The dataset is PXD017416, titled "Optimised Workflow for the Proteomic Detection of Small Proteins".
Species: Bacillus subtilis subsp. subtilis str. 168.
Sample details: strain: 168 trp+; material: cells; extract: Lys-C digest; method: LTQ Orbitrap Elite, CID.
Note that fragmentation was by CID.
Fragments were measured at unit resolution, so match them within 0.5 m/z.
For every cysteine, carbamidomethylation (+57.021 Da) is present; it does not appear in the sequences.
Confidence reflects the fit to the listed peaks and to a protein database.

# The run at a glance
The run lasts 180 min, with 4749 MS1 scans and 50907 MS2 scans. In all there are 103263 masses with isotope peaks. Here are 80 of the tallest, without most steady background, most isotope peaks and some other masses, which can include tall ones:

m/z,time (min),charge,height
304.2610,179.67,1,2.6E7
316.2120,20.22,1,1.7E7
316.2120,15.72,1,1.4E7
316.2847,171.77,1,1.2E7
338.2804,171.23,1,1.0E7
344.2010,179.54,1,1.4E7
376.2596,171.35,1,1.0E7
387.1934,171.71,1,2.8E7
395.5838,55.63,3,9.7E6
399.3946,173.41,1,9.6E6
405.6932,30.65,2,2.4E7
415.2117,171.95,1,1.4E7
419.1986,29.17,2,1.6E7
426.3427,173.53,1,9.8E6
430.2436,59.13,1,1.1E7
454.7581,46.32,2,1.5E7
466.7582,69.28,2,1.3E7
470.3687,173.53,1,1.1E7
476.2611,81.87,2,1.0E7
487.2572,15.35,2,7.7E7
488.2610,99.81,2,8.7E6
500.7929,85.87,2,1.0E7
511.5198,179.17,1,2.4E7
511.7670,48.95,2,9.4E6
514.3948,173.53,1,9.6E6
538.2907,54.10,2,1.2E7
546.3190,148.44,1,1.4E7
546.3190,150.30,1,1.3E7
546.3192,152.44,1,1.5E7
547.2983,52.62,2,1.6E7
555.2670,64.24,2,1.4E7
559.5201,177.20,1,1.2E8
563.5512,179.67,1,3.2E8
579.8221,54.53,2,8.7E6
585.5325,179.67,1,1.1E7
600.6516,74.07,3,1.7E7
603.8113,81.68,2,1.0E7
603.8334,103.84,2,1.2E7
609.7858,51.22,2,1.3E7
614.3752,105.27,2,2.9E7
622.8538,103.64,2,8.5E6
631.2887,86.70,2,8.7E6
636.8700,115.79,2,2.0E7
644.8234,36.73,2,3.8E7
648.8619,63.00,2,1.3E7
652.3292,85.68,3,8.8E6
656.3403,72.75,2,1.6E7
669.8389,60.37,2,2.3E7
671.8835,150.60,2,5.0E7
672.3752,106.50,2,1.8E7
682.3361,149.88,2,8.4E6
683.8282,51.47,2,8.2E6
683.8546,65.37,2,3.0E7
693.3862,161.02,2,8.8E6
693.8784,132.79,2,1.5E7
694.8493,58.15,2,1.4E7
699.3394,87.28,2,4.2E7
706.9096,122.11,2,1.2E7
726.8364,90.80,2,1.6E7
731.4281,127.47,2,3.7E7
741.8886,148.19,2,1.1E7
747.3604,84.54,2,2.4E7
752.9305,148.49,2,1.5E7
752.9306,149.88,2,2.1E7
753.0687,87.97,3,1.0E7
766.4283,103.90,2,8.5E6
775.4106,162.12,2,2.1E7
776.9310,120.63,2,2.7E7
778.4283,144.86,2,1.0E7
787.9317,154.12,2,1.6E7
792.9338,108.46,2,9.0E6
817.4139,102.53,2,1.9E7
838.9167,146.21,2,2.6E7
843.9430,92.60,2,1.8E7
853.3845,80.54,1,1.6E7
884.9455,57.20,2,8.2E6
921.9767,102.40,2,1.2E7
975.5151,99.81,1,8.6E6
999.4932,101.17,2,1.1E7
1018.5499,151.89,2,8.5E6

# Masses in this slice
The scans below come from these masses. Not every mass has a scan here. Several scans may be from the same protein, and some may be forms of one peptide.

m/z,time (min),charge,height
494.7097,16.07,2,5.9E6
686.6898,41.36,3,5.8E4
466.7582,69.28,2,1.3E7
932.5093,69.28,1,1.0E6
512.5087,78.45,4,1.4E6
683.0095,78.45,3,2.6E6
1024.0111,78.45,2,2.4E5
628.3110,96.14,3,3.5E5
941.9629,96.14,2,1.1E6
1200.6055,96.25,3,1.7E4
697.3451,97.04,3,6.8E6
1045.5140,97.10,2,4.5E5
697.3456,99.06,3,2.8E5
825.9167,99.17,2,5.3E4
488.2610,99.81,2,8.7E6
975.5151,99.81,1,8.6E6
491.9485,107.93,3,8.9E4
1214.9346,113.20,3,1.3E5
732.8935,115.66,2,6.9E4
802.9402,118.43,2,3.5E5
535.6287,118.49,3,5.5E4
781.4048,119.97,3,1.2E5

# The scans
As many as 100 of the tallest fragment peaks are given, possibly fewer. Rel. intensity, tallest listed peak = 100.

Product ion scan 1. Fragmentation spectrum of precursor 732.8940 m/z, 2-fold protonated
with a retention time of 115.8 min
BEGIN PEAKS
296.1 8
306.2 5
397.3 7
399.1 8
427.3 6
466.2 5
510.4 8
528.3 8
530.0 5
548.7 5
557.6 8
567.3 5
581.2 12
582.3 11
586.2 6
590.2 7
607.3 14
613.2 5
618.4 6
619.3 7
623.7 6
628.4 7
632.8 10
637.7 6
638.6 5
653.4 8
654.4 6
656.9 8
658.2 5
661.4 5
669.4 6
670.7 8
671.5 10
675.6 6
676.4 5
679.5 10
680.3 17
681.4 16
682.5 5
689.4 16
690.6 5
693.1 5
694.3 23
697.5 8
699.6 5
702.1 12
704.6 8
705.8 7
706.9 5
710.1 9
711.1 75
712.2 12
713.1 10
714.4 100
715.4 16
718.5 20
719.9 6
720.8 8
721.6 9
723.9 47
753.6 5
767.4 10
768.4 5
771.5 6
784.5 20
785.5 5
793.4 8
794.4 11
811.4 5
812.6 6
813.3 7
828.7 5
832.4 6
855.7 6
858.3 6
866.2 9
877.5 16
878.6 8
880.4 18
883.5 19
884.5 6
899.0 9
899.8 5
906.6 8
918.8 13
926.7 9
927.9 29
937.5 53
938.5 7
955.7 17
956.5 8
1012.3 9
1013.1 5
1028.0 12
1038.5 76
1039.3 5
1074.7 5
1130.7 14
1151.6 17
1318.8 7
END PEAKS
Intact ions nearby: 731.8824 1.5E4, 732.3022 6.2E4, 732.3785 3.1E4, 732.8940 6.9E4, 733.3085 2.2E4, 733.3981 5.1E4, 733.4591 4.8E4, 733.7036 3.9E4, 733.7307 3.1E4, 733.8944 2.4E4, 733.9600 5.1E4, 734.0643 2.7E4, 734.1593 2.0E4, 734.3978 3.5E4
Shortlist:
1. ISLITGWSSEMLK: secure, 99%
Peaks accounted for: [(1038.5, "y9"), (937.5, "y8"), (723.9, "prec-H2O^2"), (694.3, "y6"), (880.4, "y7"), (1151.6, "y10"), (607.3, "y5"), (632.8, "y11^2"), (510.4, "b5-H2O"), (296.1, "b3-H2O"), (528.3, "b5"), (938.5, "y8 13C"), (1318.8, "b12"), (427.3, "b4"), (771.5, "b7"), (1039.3, "y9 13C"), (1074.7, "b10"), (567.3, "b6-H2O")]

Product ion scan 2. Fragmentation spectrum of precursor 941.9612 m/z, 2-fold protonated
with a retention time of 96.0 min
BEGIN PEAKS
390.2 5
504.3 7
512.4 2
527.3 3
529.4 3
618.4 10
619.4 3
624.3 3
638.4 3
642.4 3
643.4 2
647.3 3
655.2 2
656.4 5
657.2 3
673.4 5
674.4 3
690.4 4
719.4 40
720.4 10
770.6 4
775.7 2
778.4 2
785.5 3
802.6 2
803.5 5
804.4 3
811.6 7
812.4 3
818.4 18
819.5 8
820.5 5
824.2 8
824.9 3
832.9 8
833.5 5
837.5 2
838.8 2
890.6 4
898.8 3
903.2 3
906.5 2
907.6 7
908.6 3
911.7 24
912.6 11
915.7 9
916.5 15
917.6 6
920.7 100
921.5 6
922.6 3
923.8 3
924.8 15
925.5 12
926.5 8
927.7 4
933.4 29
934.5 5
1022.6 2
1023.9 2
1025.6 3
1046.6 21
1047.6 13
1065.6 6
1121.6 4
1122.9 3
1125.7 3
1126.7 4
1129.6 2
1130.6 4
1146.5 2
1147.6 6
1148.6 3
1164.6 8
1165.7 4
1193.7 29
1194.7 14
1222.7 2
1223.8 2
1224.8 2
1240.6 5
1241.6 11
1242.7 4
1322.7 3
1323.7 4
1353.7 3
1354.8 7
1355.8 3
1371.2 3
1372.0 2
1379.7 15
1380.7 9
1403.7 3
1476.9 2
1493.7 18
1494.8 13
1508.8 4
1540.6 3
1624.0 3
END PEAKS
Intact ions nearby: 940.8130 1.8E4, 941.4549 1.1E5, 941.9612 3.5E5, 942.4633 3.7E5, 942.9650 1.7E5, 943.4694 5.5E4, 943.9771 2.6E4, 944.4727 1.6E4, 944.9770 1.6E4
Shortlist:
1. AFK[+43.0058]NGEFIDVTNEDLK: probable, 85%
Peaks accounted for: [(719.4, "y6"), (1193.7, "y10"), (1046.6, "y9"), (818.4, "y7"), (1493.7, "y13"), (1379.7, "y12 or b12"), (916.5, "y8-NH3"), (1194.7, "y10 13C"), (1494.8, "y13 13C"), (720.4, "y6 13C"), (618.4, "y5"), (1164.6, "b10"), (1147.6, "b10-NH3"), (917.6, "y8-NH3 13C"), (1065.6, "b9"), (390.2, "b3"), (673.4, "b6-NH3"), (1165.7, "b10 13C"), (1508.8, "b13"), (1322.7, "y11"), (1148.6, "b10-NH3 13C"), (619.4, "y5 13C"), (1146.5, "b10-H2O"), (837.5, "b7"), (906.5, "y15^2")]

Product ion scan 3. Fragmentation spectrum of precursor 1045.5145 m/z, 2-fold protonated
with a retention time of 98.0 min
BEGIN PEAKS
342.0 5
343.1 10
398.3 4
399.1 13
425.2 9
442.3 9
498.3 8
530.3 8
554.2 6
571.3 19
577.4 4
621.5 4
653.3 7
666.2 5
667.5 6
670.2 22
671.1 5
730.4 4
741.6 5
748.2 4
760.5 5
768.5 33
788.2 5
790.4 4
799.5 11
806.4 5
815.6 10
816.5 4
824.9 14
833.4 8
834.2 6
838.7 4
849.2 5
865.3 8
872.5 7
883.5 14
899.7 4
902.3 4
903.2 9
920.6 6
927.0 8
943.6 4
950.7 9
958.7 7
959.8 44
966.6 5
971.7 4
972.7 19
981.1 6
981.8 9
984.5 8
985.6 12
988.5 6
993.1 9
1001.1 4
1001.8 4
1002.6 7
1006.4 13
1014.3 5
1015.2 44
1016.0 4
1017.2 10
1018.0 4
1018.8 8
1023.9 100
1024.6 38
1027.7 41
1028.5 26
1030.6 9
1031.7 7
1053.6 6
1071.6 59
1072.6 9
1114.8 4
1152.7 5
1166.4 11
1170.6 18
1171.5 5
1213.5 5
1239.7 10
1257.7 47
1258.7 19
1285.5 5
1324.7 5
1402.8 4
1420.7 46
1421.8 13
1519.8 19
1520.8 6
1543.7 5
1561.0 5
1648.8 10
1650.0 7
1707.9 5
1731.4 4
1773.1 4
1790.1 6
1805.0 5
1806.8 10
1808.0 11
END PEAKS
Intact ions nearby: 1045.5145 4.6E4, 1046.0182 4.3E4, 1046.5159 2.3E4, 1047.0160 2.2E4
Shortlist:
1. [+43.0058]-ELGVEVYSVSTDTHFVHK: favoured, 80%
Peaks accounted for: [(1071.6, "y9"), (1257.7, "y11"), (1420.7, "y12"), (959.8, "y17^2"), (768.5, "y6"), (972.7, "b17^2"), (571.3, "b5"), (1258.7, "y11 13C"), (1519.8, "y13"), (1170.6, "y10"), (883.5, "y7"), (824.9, "y14^2"), (1421.8, "y12 13C"), (1808.0, "b16 13C"), (343.1, "b3"), (1648.8, "y14"), (1806.8, "b16"), (425.2, "b4-NH3"), (442.3, "b4"), (903.2, "y16^2"), (1072.6, "y9 13C"), (950.7, "y17-H2O^2"), (984.5, "y8"), (530.3, "y4"), (833.4, "b7"), (1650.0, "y14 13C"), (1053.6, "y9-H2O"), (920.6, "b8"), (1520.8, "y13 13C"), (667.5, "y5"), (760.5, "y13^2"), (1171.5, "y10 13C"), (1805.0, "y16"), (966.6, "y8-H2O"), (1707.9, "b15"), (1402.8, "y12-H2O")]

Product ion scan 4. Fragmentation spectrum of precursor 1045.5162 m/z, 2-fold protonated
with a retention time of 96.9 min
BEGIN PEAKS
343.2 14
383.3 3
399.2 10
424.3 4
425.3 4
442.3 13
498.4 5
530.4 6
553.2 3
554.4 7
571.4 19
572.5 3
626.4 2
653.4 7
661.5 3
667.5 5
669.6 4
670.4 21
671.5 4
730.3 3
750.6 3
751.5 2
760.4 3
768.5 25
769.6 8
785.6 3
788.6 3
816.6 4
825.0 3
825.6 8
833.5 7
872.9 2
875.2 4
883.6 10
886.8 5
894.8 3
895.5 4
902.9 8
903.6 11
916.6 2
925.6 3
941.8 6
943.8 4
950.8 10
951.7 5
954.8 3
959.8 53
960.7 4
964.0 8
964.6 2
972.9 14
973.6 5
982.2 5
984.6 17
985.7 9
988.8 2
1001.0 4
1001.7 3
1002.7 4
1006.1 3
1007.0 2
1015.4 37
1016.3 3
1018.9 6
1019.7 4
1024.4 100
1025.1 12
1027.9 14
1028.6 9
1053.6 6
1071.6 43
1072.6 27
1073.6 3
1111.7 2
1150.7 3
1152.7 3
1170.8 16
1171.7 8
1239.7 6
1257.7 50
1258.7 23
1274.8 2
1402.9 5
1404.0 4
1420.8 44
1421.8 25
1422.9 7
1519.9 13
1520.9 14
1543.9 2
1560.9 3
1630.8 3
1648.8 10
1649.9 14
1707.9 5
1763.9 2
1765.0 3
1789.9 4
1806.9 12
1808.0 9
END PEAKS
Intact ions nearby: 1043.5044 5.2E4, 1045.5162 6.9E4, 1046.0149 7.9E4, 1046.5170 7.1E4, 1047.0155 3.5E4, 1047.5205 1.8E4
Shortlist:
1. [+43.0058]-ELGVEVYSVSTDTHFVHK: probable, 90%
Peaks accounted for: [(959.8, "y17^2"), (1257.7, "y11"), (1420.8, "y12"), (1071.6, "y9"), (1072.6, "y9 13C"), (768.5, "y6"), (1421.8, "y12 13C"), (1258.7, "y11 13C"), (670.4, "b6"), (571.4, "b5"), (984.6, "y8"), (1170.8, "y10"), (343.2, "b3"), (1520.9, "y13 13C"), (442.3, "b4"), (1519.9, "y13"), (1806.9, "b16"), (950.8, "y17-H2O^2"), (883.6, "y7"), (1648.8, "y14"), (1808.0, "b16 13C"), (985.7, "y8 13C"), (902.9, "y16^2"), (1171.7, "y10 13C"), (769.6, "y6 13C"), (833.5, "b7"), (530.4, "y4"), (1053.6, "y9-H2O"), (1239.7, "y11-H2O"), (667.5, "y5"), (1707.9, "b15"), (671.5, "b6 13C"), (424.3, "b4-H2O"), (750.6, "y6-H2O"), (1560.9, "b14"), (1630.8, "y14-H2O"), (825.0, "y14^2"), (1001.7, "b9-H2O"), (572.5, "b5 13C"), (553.2, "b5-H2O"), (1152.7, "y10-H2O"), (383.3, "y3")]

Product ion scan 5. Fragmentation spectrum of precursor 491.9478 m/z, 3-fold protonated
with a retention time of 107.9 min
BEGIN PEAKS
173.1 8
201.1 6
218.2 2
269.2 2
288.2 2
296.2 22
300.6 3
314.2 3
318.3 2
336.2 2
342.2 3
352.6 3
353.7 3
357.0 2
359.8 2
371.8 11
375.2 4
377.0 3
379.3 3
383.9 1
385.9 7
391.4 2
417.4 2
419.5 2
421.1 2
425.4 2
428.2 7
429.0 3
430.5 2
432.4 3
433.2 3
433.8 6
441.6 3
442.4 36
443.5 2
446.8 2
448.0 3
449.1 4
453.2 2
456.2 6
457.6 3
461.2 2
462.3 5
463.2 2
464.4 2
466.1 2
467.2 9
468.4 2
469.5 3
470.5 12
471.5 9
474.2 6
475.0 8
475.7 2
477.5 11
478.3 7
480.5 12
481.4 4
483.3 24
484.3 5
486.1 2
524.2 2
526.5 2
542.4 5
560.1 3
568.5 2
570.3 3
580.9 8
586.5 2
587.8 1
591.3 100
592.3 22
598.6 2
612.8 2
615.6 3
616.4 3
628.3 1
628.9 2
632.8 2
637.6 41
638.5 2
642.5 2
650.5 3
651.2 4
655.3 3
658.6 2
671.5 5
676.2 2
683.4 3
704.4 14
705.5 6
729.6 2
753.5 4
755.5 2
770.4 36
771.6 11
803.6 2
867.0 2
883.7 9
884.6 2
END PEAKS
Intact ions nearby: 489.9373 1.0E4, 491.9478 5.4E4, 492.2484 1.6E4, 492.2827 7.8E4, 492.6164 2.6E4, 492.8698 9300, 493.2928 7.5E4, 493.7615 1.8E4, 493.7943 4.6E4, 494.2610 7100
Shortlist:
1. SLIGK[+43.0058]EVLPFEAK: favoured, 75%
Peaks accounted for: [(591.3, "y5"), (637.6, "y11^2"), (770.4, "b7"), (442.4, "b8^2"), (592.3, "y5 13C"), (296.2, "b3-H2O or y5^2"), (704.4, "y6"), (467.2, "y8^2"), (883.7, "b8"), (580.9, "y10^2"), (173.1, "a2"), (705.5, "y6 13C"), (671.5, "b6"), (542.4, "b5"), (314.2, "b3"), (884.6, "b8 13C"), (803.6, "y7")]

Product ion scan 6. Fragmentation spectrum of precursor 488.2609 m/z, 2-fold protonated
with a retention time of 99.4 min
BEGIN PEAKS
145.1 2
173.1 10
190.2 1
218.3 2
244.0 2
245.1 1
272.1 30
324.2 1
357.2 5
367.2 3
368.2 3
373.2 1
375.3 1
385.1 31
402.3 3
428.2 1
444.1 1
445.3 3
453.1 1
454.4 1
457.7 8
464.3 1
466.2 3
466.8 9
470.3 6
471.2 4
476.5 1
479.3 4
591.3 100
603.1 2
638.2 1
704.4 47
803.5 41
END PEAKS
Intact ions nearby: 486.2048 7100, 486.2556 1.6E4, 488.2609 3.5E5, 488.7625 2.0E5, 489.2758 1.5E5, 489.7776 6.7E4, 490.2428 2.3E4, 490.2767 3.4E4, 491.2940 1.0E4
Shortlist:
1. [+43.0058]-EVLPFEAK: probable, 85%
Peaks accounted for: [(591.3, "y5"), (704.4, "y6"), (803.5, "y7"), (385.1, "b3"), (272.1, "b2"), (173.1, "b1"), (357.2, "a3"), (479.3, "prec-H2O^2"), (402.3, "y7^2"), (367.2, "b3-H2O"), (244.0, "a2"), (145.1, "a1")]

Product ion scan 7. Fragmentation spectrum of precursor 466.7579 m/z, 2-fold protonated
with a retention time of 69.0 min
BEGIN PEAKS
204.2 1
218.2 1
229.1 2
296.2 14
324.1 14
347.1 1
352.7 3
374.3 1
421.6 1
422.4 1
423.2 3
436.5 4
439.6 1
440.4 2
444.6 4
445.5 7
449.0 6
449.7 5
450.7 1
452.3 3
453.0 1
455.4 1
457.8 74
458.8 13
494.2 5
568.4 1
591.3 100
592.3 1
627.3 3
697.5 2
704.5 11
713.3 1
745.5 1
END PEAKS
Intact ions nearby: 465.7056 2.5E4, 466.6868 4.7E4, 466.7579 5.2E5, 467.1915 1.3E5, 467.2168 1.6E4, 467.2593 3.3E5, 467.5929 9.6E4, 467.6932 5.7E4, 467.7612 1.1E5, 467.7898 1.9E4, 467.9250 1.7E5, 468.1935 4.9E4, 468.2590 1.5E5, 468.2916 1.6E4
Shortlist:
1. EVLPFEAK: secure, 98%
Peaks accounted for: [(591.3, "y5"), (457.8, "prec-H2O^2"), (324.1, "b3-H2O"), (296.2, "y5^2"), (704.5, "y6"), (494.2, "y4"), (352.7, "y6^2"), (218.2, "y2"), (592.3, "y5 13C")]

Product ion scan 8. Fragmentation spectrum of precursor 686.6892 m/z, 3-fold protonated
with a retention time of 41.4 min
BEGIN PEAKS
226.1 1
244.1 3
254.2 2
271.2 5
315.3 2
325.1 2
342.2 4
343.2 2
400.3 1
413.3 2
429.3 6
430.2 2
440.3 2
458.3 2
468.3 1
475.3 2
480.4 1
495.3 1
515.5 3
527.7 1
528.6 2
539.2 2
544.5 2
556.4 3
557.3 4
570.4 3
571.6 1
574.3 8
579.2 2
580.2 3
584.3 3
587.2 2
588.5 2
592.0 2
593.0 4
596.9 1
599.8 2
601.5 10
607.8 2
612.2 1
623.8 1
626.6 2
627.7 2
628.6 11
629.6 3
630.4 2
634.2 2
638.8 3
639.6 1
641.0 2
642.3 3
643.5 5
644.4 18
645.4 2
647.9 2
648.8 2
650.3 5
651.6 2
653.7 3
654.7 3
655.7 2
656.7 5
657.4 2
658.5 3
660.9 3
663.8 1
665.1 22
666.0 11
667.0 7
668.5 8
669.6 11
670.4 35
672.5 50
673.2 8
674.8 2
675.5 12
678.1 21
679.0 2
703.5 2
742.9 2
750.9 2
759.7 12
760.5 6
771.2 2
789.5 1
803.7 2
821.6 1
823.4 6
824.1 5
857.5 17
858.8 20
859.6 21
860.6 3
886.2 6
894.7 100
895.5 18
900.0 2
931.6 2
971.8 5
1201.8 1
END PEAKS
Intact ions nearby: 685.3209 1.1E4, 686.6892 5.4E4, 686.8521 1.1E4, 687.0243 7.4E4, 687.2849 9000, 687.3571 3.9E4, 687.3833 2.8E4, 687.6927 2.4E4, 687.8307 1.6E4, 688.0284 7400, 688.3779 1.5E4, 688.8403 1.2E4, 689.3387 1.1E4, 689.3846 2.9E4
Shortlist:
1. [+43.0058]-VKAAQYVRQNPGEVCPAK: favoured, 80%
2. VK[+43.0058]AAQYVRQNPGEVCPAK: outside chance, 10%
Peaks accounted for (top candidate): [(894.7, "y16^2"), (678.1, "y12^2"), (858.8, "y15^2"), (857.5, "y8"), (759.7, "y13^2"), (669.6, "b12-H2O^2 or y12-NH3^2"), (628.6, "y11^2"), (601.5, "b10^2"), (574.3, "y5"), (823.4, "y14^2"), (342.2, "b3"), (557.3, "y5-NH3"), (556.4, "y5-H2O"), (803.7, "b7"), (544.5, "b9^2"), (254.2, "b2-NH3")]

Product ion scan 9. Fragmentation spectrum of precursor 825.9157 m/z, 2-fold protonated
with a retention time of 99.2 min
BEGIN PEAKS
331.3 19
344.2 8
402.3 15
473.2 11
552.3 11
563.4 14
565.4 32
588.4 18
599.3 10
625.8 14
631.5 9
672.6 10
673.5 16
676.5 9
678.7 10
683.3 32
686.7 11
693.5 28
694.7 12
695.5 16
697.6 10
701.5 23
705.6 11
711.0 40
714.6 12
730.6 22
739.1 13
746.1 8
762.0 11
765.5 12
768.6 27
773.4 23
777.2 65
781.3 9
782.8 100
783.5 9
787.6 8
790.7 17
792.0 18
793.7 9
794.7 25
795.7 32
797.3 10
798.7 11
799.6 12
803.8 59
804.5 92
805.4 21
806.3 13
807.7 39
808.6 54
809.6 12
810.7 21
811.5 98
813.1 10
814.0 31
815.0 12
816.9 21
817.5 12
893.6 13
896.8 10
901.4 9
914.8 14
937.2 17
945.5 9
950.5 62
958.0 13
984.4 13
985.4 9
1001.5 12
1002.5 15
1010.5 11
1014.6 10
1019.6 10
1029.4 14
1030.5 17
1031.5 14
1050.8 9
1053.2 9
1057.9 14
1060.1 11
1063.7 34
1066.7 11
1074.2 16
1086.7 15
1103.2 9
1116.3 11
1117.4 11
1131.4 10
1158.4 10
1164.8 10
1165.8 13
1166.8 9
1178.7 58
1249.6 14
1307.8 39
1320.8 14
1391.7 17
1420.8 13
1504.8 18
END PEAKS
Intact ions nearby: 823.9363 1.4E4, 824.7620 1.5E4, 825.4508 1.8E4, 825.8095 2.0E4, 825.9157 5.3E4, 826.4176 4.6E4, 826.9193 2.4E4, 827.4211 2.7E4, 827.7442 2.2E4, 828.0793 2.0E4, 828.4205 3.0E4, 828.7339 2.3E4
Shortlist:
1. TELEDLQEQYAALK: secure, 99%
Peaks accounted for: [(811.5, "b7-H2O"), (950.5, "y8"), (1178.7, "y10"), (711.0, "y12^2"), (1307.8, "y11"), (1063.7, "y9"), (565.4, "y5"), (693.5, "y6"), (701.5, "b6"), (816.9, "prec-H2O^2"), (331.3, "y3"), (588.4, "b5"), (1504.8, "b13"), (1391.7, "b12"), (402.3, "y4"), (1249.6, "b10"), (1320.8, "b11"), (1420.8, "y12"), (473.2, "b4"), (676.5, "y6-NH3"), (344.2, "b3")]

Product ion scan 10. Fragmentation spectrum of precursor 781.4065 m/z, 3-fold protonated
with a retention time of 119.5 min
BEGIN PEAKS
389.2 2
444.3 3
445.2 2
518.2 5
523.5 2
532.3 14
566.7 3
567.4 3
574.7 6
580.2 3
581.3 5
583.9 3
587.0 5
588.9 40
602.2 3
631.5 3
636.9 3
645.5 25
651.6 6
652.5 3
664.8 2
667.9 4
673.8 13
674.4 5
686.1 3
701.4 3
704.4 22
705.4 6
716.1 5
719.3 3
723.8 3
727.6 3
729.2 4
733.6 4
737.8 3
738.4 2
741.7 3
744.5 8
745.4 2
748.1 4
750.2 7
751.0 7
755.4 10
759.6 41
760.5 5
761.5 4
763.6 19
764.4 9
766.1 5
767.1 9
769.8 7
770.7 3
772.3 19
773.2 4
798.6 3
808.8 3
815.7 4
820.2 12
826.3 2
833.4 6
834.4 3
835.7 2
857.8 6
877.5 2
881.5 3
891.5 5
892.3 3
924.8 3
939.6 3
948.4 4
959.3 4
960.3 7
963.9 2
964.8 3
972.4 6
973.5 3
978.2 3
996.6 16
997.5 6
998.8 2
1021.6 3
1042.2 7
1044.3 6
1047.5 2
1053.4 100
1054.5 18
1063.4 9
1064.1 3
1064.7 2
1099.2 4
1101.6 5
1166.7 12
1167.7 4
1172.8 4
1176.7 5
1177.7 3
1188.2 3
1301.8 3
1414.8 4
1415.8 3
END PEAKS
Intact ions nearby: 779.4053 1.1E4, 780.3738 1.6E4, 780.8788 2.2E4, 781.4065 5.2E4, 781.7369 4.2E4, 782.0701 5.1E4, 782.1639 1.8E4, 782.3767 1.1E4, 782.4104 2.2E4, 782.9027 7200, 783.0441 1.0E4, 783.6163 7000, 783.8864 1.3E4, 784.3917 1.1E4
Shortlist:
1. [+43.0058]-GHPIGRDTWLLGYEPAFELK: uncertain, 60%
Peaks accounted for: [(1053.4, "y9 or y18^2"), (588.9, "b10^2"), (645.5, "b11^2"), (704.4, "y6"), (996.6, "y8"), (532.3, "b9^2"), (673.8, "b12^2"), (820.2, "b14^2"), (1166.7, "y10"), (755.4, "b13^2"), (1063.4, "b9"), (833.4, "y7"), (997.5, "y8 13C"), (705.4, "y6 13C"), (1176.7, "b10"), (1167.7, "y10 13C"), (834.4, "y7 13C"), (1177.7, "b10 13C"), (389.2, "y3"), (877.5, "b8")]

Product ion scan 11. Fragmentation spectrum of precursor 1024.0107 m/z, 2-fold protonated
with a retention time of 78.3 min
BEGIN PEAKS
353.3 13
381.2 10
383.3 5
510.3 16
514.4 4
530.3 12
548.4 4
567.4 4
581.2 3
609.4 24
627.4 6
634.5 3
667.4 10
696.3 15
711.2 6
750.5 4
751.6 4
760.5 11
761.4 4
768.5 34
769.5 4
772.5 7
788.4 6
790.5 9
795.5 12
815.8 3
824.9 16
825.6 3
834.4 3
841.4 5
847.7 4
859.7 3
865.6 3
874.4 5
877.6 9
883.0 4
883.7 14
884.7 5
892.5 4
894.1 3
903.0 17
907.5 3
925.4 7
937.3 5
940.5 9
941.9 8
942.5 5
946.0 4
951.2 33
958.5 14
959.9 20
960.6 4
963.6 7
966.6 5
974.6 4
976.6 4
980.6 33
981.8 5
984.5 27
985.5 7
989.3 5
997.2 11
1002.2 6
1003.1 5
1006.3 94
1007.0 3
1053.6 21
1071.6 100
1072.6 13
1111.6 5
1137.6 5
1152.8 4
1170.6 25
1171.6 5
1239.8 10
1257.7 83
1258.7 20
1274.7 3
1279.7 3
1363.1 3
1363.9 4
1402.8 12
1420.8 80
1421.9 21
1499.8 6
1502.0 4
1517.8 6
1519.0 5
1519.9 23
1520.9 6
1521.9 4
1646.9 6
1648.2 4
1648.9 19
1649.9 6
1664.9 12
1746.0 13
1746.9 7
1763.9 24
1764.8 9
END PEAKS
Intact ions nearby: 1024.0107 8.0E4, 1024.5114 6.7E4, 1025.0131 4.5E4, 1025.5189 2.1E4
Compared with scan 4, this peptide measures about 43.01 Da lighter. The peaks in common include that scan's y10, y11, y12, y13, y14, y14^2, y16^2 and y17^2. Moved by the same mass: that scan's b6 to 627.4, b7 to 790.5, b14 to 1517.8, b15 to 1664.9, b16 to 1763.9.
Shortlist:
1. ELGVEVYSVSTDTHFVHK: secure, 99%
Peaks accounted for: [(1071.6, "y9"), (1257.7, "y11"), (1420.8, "y12"), (768.5, "y6"), (951.2, "b17^2"), (984.5, "y8"), (1170.6, "y10"), (1763.9, "b16"), (609.4, "b6-H2O"), (1519.9, "y13"), (1053.6, "y9-H2O"), (1421.9, "y12 13C"), (1258.7, "y11 13C"), (959.9, "y17^2"), (1648.9, "y14"), (903.0, "y16^2"), (824.9, "y14^2"), (510.3, "b5-H2O"), (883.7, "y7"), (1072.6, "y9 13C"), (1746.0, "b16-H2O"), (1664.9, "b15"), (1402.8, "y12-H2O"), (530.3, "y4"), (760.5, "y13^2"), (667.4, "y5"), (381.2, "b4-H2O"), (790.5, "b7"), (877.6, "b8"), (1764.8, "b16 13C"), (1746.9, "b16-H2O 13C"), (772.5, "b7-H2O"), (985.5, "y8 13C"), (1520.9, "y13 13C"), (627.4, "b6"), (1517.8, "b14"), (1499.8, "b14-H2O"), (1649.9, "y14 13C"), (1646.9, "b15-H2O"), (383.3, "y3"), (966.6, "y8-H2O"), (1171.6, "y10 13C"), (884.7, "y7 13C"), (769.5, "y6 13C"), (976.6, "b9"), (1279.7, "b12")]

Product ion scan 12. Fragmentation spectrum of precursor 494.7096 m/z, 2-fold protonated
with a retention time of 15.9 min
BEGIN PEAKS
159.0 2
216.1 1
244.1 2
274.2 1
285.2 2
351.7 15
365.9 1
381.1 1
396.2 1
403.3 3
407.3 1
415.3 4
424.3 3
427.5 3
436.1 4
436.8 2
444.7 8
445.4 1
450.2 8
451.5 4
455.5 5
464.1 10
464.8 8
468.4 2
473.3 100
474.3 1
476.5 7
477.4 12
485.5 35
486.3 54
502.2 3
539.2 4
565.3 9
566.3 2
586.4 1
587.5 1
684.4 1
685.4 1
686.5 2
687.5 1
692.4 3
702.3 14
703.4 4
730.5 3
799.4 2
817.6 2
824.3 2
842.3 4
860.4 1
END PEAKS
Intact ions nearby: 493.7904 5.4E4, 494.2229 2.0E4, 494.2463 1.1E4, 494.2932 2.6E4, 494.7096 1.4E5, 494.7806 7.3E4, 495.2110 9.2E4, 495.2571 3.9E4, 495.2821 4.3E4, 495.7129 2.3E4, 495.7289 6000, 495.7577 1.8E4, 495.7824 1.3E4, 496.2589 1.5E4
Shortlist:
1. [+43.0058]-GWHDSSEK: favoured, 75%
Peaks accounted for: [(485.5, "prec-H2O^2"), (351.7, "y6^2"), (702.3, "y6"), (565.3, "y5"), (444.7, "y7^2"), (450.2, "y4"), (539.2, "b4"), (842.3, "b7"), (703.4, "y6 13C"), (424.3, "b3"), (824.3, "b7-H2O"), (566.3, "y5 13C")]

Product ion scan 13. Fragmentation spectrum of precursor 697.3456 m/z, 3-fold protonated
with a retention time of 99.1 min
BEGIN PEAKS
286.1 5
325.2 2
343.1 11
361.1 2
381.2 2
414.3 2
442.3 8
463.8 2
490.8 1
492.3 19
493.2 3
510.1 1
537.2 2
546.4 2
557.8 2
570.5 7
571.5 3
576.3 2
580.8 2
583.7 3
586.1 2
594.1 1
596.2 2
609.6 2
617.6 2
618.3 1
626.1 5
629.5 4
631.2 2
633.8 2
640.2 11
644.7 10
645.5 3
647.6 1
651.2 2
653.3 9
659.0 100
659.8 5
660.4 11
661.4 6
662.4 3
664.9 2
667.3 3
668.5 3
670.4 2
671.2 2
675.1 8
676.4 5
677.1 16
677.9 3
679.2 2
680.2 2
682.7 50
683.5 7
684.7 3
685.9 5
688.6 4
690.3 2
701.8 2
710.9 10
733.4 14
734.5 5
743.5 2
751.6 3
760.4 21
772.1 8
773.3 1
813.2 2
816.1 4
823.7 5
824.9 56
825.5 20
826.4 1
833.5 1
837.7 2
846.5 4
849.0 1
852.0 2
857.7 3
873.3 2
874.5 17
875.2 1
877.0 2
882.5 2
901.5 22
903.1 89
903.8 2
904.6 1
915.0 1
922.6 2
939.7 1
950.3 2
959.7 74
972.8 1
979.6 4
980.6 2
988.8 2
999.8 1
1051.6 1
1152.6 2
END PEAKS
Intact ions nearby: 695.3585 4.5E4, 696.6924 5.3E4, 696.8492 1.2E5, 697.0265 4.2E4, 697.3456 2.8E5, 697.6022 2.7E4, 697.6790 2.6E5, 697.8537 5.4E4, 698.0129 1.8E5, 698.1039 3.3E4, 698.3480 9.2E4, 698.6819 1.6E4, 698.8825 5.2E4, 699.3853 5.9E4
Same neutral mass as scan 4, at another charge, but 2 min later. Shared peaks include scan 4's b3, b4, y5, y14^2, y16^2 and y17^2.
Shortlist:
1. [+43.0058]-ELGVEVYSVSTDTHFVHK: probable, 85%
Peaks accounted for: [(903.1, "y16^2"), (959.7, "y17^2"), (824.9, "y14^2"), (760.4, "y13^2"), (874.5, "y15^2"), (343.1, "b3"), (640.2, "y17^3"), (710.9, "y12^2"), (442.3, "b4"), (772.1, "b14-H2O^2"), (286.1, "b2"), (629.5, "y11^2"), (667.3, "y5")]

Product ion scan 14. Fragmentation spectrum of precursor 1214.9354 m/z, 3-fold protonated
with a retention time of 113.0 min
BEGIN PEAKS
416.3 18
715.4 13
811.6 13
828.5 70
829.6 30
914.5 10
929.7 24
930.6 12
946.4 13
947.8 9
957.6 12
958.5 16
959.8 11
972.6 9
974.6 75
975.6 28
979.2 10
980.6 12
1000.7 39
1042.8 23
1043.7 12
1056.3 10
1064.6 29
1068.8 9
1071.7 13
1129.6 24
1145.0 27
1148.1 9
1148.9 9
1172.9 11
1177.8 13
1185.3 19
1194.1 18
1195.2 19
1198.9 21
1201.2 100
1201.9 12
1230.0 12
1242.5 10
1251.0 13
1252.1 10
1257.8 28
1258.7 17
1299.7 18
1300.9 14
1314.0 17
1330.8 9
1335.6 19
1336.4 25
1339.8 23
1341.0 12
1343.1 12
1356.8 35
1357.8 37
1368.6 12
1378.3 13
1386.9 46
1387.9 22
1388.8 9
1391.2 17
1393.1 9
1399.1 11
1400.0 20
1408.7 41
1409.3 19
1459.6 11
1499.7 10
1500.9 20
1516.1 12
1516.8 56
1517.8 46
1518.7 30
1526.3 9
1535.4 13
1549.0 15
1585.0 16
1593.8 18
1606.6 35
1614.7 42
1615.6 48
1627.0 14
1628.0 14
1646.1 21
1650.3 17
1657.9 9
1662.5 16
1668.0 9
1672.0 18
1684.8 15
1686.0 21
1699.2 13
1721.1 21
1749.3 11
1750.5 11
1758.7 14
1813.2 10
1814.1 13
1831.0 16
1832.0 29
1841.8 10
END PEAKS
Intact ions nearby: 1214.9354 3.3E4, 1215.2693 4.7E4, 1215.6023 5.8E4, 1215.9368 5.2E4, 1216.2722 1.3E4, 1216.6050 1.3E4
Shortlist: unidentified

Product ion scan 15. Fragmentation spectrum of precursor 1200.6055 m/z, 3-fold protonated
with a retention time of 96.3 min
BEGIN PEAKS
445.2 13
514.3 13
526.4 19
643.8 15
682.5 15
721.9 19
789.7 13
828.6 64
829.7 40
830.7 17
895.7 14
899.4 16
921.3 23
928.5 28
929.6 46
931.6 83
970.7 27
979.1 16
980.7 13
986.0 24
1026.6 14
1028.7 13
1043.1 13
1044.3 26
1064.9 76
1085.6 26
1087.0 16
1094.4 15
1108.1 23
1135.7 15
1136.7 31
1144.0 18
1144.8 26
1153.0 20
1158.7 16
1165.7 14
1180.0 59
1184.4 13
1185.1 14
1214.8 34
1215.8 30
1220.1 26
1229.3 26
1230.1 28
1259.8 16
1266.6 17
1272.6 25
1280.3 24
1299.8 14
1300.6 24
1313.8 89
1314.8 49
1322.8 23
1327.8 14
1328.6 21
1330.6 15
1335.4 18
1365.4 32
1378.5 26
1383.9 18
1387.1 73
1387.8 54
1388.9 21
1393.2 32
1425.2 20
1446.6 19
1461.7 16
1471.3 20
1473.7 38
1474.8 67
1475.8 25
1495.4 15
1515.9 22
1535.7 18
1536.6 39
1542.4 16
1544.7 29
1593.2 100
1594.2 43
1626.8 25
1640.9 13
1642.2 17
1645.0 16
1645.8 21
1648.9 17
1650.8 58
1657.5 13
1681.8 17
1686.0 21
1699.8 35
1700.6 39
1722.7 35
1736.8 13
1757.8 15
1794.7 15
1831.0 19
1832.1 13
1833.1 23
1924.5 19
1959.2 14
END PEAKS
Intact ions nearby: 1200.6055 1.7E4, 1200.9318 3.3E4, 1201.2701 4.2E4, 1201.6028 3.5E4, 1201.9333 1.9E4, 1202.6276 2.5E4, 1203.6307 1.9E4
Shortlist:
1. AAQYVRQNPGEVCPAKWEEGGETLTPSLDLVGK: probable, 90%
Peaks accounted for: [(1593.2, "b29^2"), (1313.8, "b12"), (931.6, "b8"), (1387.1, "b25^2"), (828.6, "y8"), (1314.8, "b12 13C"), (929.6, "y9"), (829.7, "y8 13C"), (1473.7, "b13"), (1214.8, "b11"), (1215.8, "b11 13C"), (1085.6, "b10"), (1220.1, "b22-H2O^2"), (1229.3, "b22^2"), (1515.9, "y15"), (1831.0, "y17"), (1144.0, "y21^2"), (1335.4, "y25^2"), (1645.0, "y16"), (1959.2, "y18"), (1028.7, "b9"), (1043.1, "b18^2"), (1832.1, "y17 13C")]

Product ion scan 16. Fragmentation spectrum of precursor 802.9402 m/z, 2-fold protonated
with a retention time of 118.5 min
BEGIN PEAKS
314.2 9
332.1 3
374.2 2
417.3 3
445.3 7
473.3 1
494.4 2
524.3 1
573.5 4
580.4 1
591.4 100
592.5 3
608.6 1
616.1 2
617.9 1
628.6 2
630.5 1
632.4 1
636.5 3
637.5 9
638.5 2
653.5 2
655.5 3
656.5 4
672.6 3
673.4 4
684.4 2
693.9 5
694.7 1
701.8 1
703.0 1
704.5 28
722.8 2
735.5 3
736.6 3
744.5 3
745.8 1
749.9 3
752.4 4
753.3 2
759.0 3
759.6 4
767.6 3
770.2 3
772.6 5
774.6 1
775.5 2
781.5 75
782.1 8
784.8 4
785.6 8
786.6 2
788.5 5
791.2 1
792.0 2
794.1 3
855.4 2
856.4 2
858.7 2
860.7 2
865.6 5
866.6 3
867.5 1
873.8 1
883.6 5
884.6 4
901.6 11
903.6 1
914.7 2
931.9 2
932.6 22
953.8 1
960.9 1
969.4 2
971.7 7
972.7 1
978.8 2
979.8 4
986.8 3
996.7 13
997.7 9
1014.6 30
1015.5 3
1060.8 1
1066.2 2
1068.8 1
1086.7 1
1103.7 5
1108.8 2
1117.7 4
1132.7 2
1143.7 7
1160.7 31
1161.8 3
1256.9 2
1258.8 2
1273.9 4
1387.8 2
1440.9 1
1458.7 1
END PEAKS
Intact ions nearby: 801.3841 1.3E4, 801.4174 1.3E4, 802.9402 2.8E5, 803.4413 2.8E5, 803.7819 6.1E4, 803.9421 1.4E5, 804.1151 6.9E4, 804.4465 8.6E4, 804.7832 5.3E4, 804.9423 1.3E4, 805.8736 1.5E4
Compared with scan 6, this peptide measures about 629.36 Da heavier. Recurring here: scan 6's y5 and y6. Moved by the same mass: that scan's b2 to 901.6 (b8 here), b3 to 1014.6 (b9 here).
Shortlist:
1. MSLIGK[+43.0058]EVLPFEAK: probable, 90%
Peaks accounted for: [(591.4, "y5"), (1160.7, "y10"), (1014.6, "b9"), (704.5, "y6"), (932.6, "y8"), (996.7, "b9-H2O"), (901.6, "b8"), (997.7, "b9-H2O 13C"), (314.2, "b3-H2O"), (637.5, "y11^2"), (1143.7, "y10-NH3"), (445.3, "b4"), (883.6, "b8-H2O"), (1103.7, "y9"), (693.9, "y12^2"), (656.5, "b6-NH3"), (1273.9, "y11"), (673.4, "b6"), (655.5, "b6-H2O"), (1161.8, "y10 13C"), (417.3, "a4"), (332.1, "b3"), (794.1, "prec-H2O^2"), (592.5, "y5 13C"), (1015.5, "b9 13C"), (1387.8, "b12")]

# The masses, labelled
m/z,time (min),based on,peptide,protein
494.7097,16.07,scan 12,[+43.0058]-GWHDSSEK (uncertain),"ahpC, if the peptide is right"
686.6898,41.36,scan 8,[+43.0058]-VKAAQYVRQNPGEVCPAK (site uncertain),ahpC
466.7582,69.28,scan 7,EVLPFEAK,ahpC
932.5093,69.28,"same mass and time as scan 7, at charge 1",EVLPFEAK,ahpC
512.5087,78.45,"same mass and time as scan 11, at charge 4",ELGVEVYSVSTDTHFVHK,ahpC
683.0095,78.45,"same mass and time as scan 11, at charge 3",ELGVEVYSVSTDTHFVHK,ahpC
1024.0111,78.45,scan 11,ELGVEVYSVSTDTHFVHK,ahpC
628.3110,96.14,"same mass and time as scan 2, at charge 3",AFK[+43.0058]NGEFIDVTNEDLK,ahpC
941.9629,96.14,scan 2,AFK[+43.0058]NGEFIDVTNEDLK,ahpC
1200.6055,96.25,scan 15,AAQYVRQNPGEVCPAKWEEGGETLTPSLDLVGK,ahpC
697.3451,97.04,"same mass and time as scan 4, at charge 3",[+43.0058]-ELGVEVYSVSTDTHFVHK,ahpC
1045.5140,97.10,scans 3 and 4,[+43.0058]-ELGVEVYSVSTDTHFVHK,ahpC
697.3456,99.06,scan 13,[+43.0058]-ELGVEVYSVSTDTHFVHK,ahpC
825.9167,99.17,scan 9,TELEDLQEQYAALK,ahpC
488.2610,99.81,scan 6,[+43.0058]-EVLPFEAK,ahpC
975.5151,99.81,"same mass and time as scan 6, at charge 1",[+43.0058]-EVLPFEAK,ahpC
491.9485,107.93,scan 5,SLIGK[+43.0058]EVLPFEAK (uncertain),"ahpC, if the peptide is right"
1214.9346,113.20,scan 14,unlabelled,-
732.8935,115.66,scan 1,ISLITGWSSEMLK,ykuM
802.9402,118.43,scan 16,MSLIGK[+43.0058]EVLPFEAK,ahpC
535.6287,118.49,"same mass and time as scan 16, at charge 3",MSLIGK[+43.0058]EVLPFEAK,ahpC
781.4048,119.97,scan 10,[+43.0058]-GHPIGRDTWLLGYEPAFELK (uncertain),"ykuM, if the peptide is right"

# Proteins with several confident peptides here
- Scans 2, 4, 6, 7, 8, 9, 11, 13, 15 and 16: 7 peptides of Alkyl hydroperoxide reductase C (ahpC, P80239). These scans cover residues 1-30, 49-80 and 152-186 of its 187 residues. Scans 3, 5 and 12 may belong here too.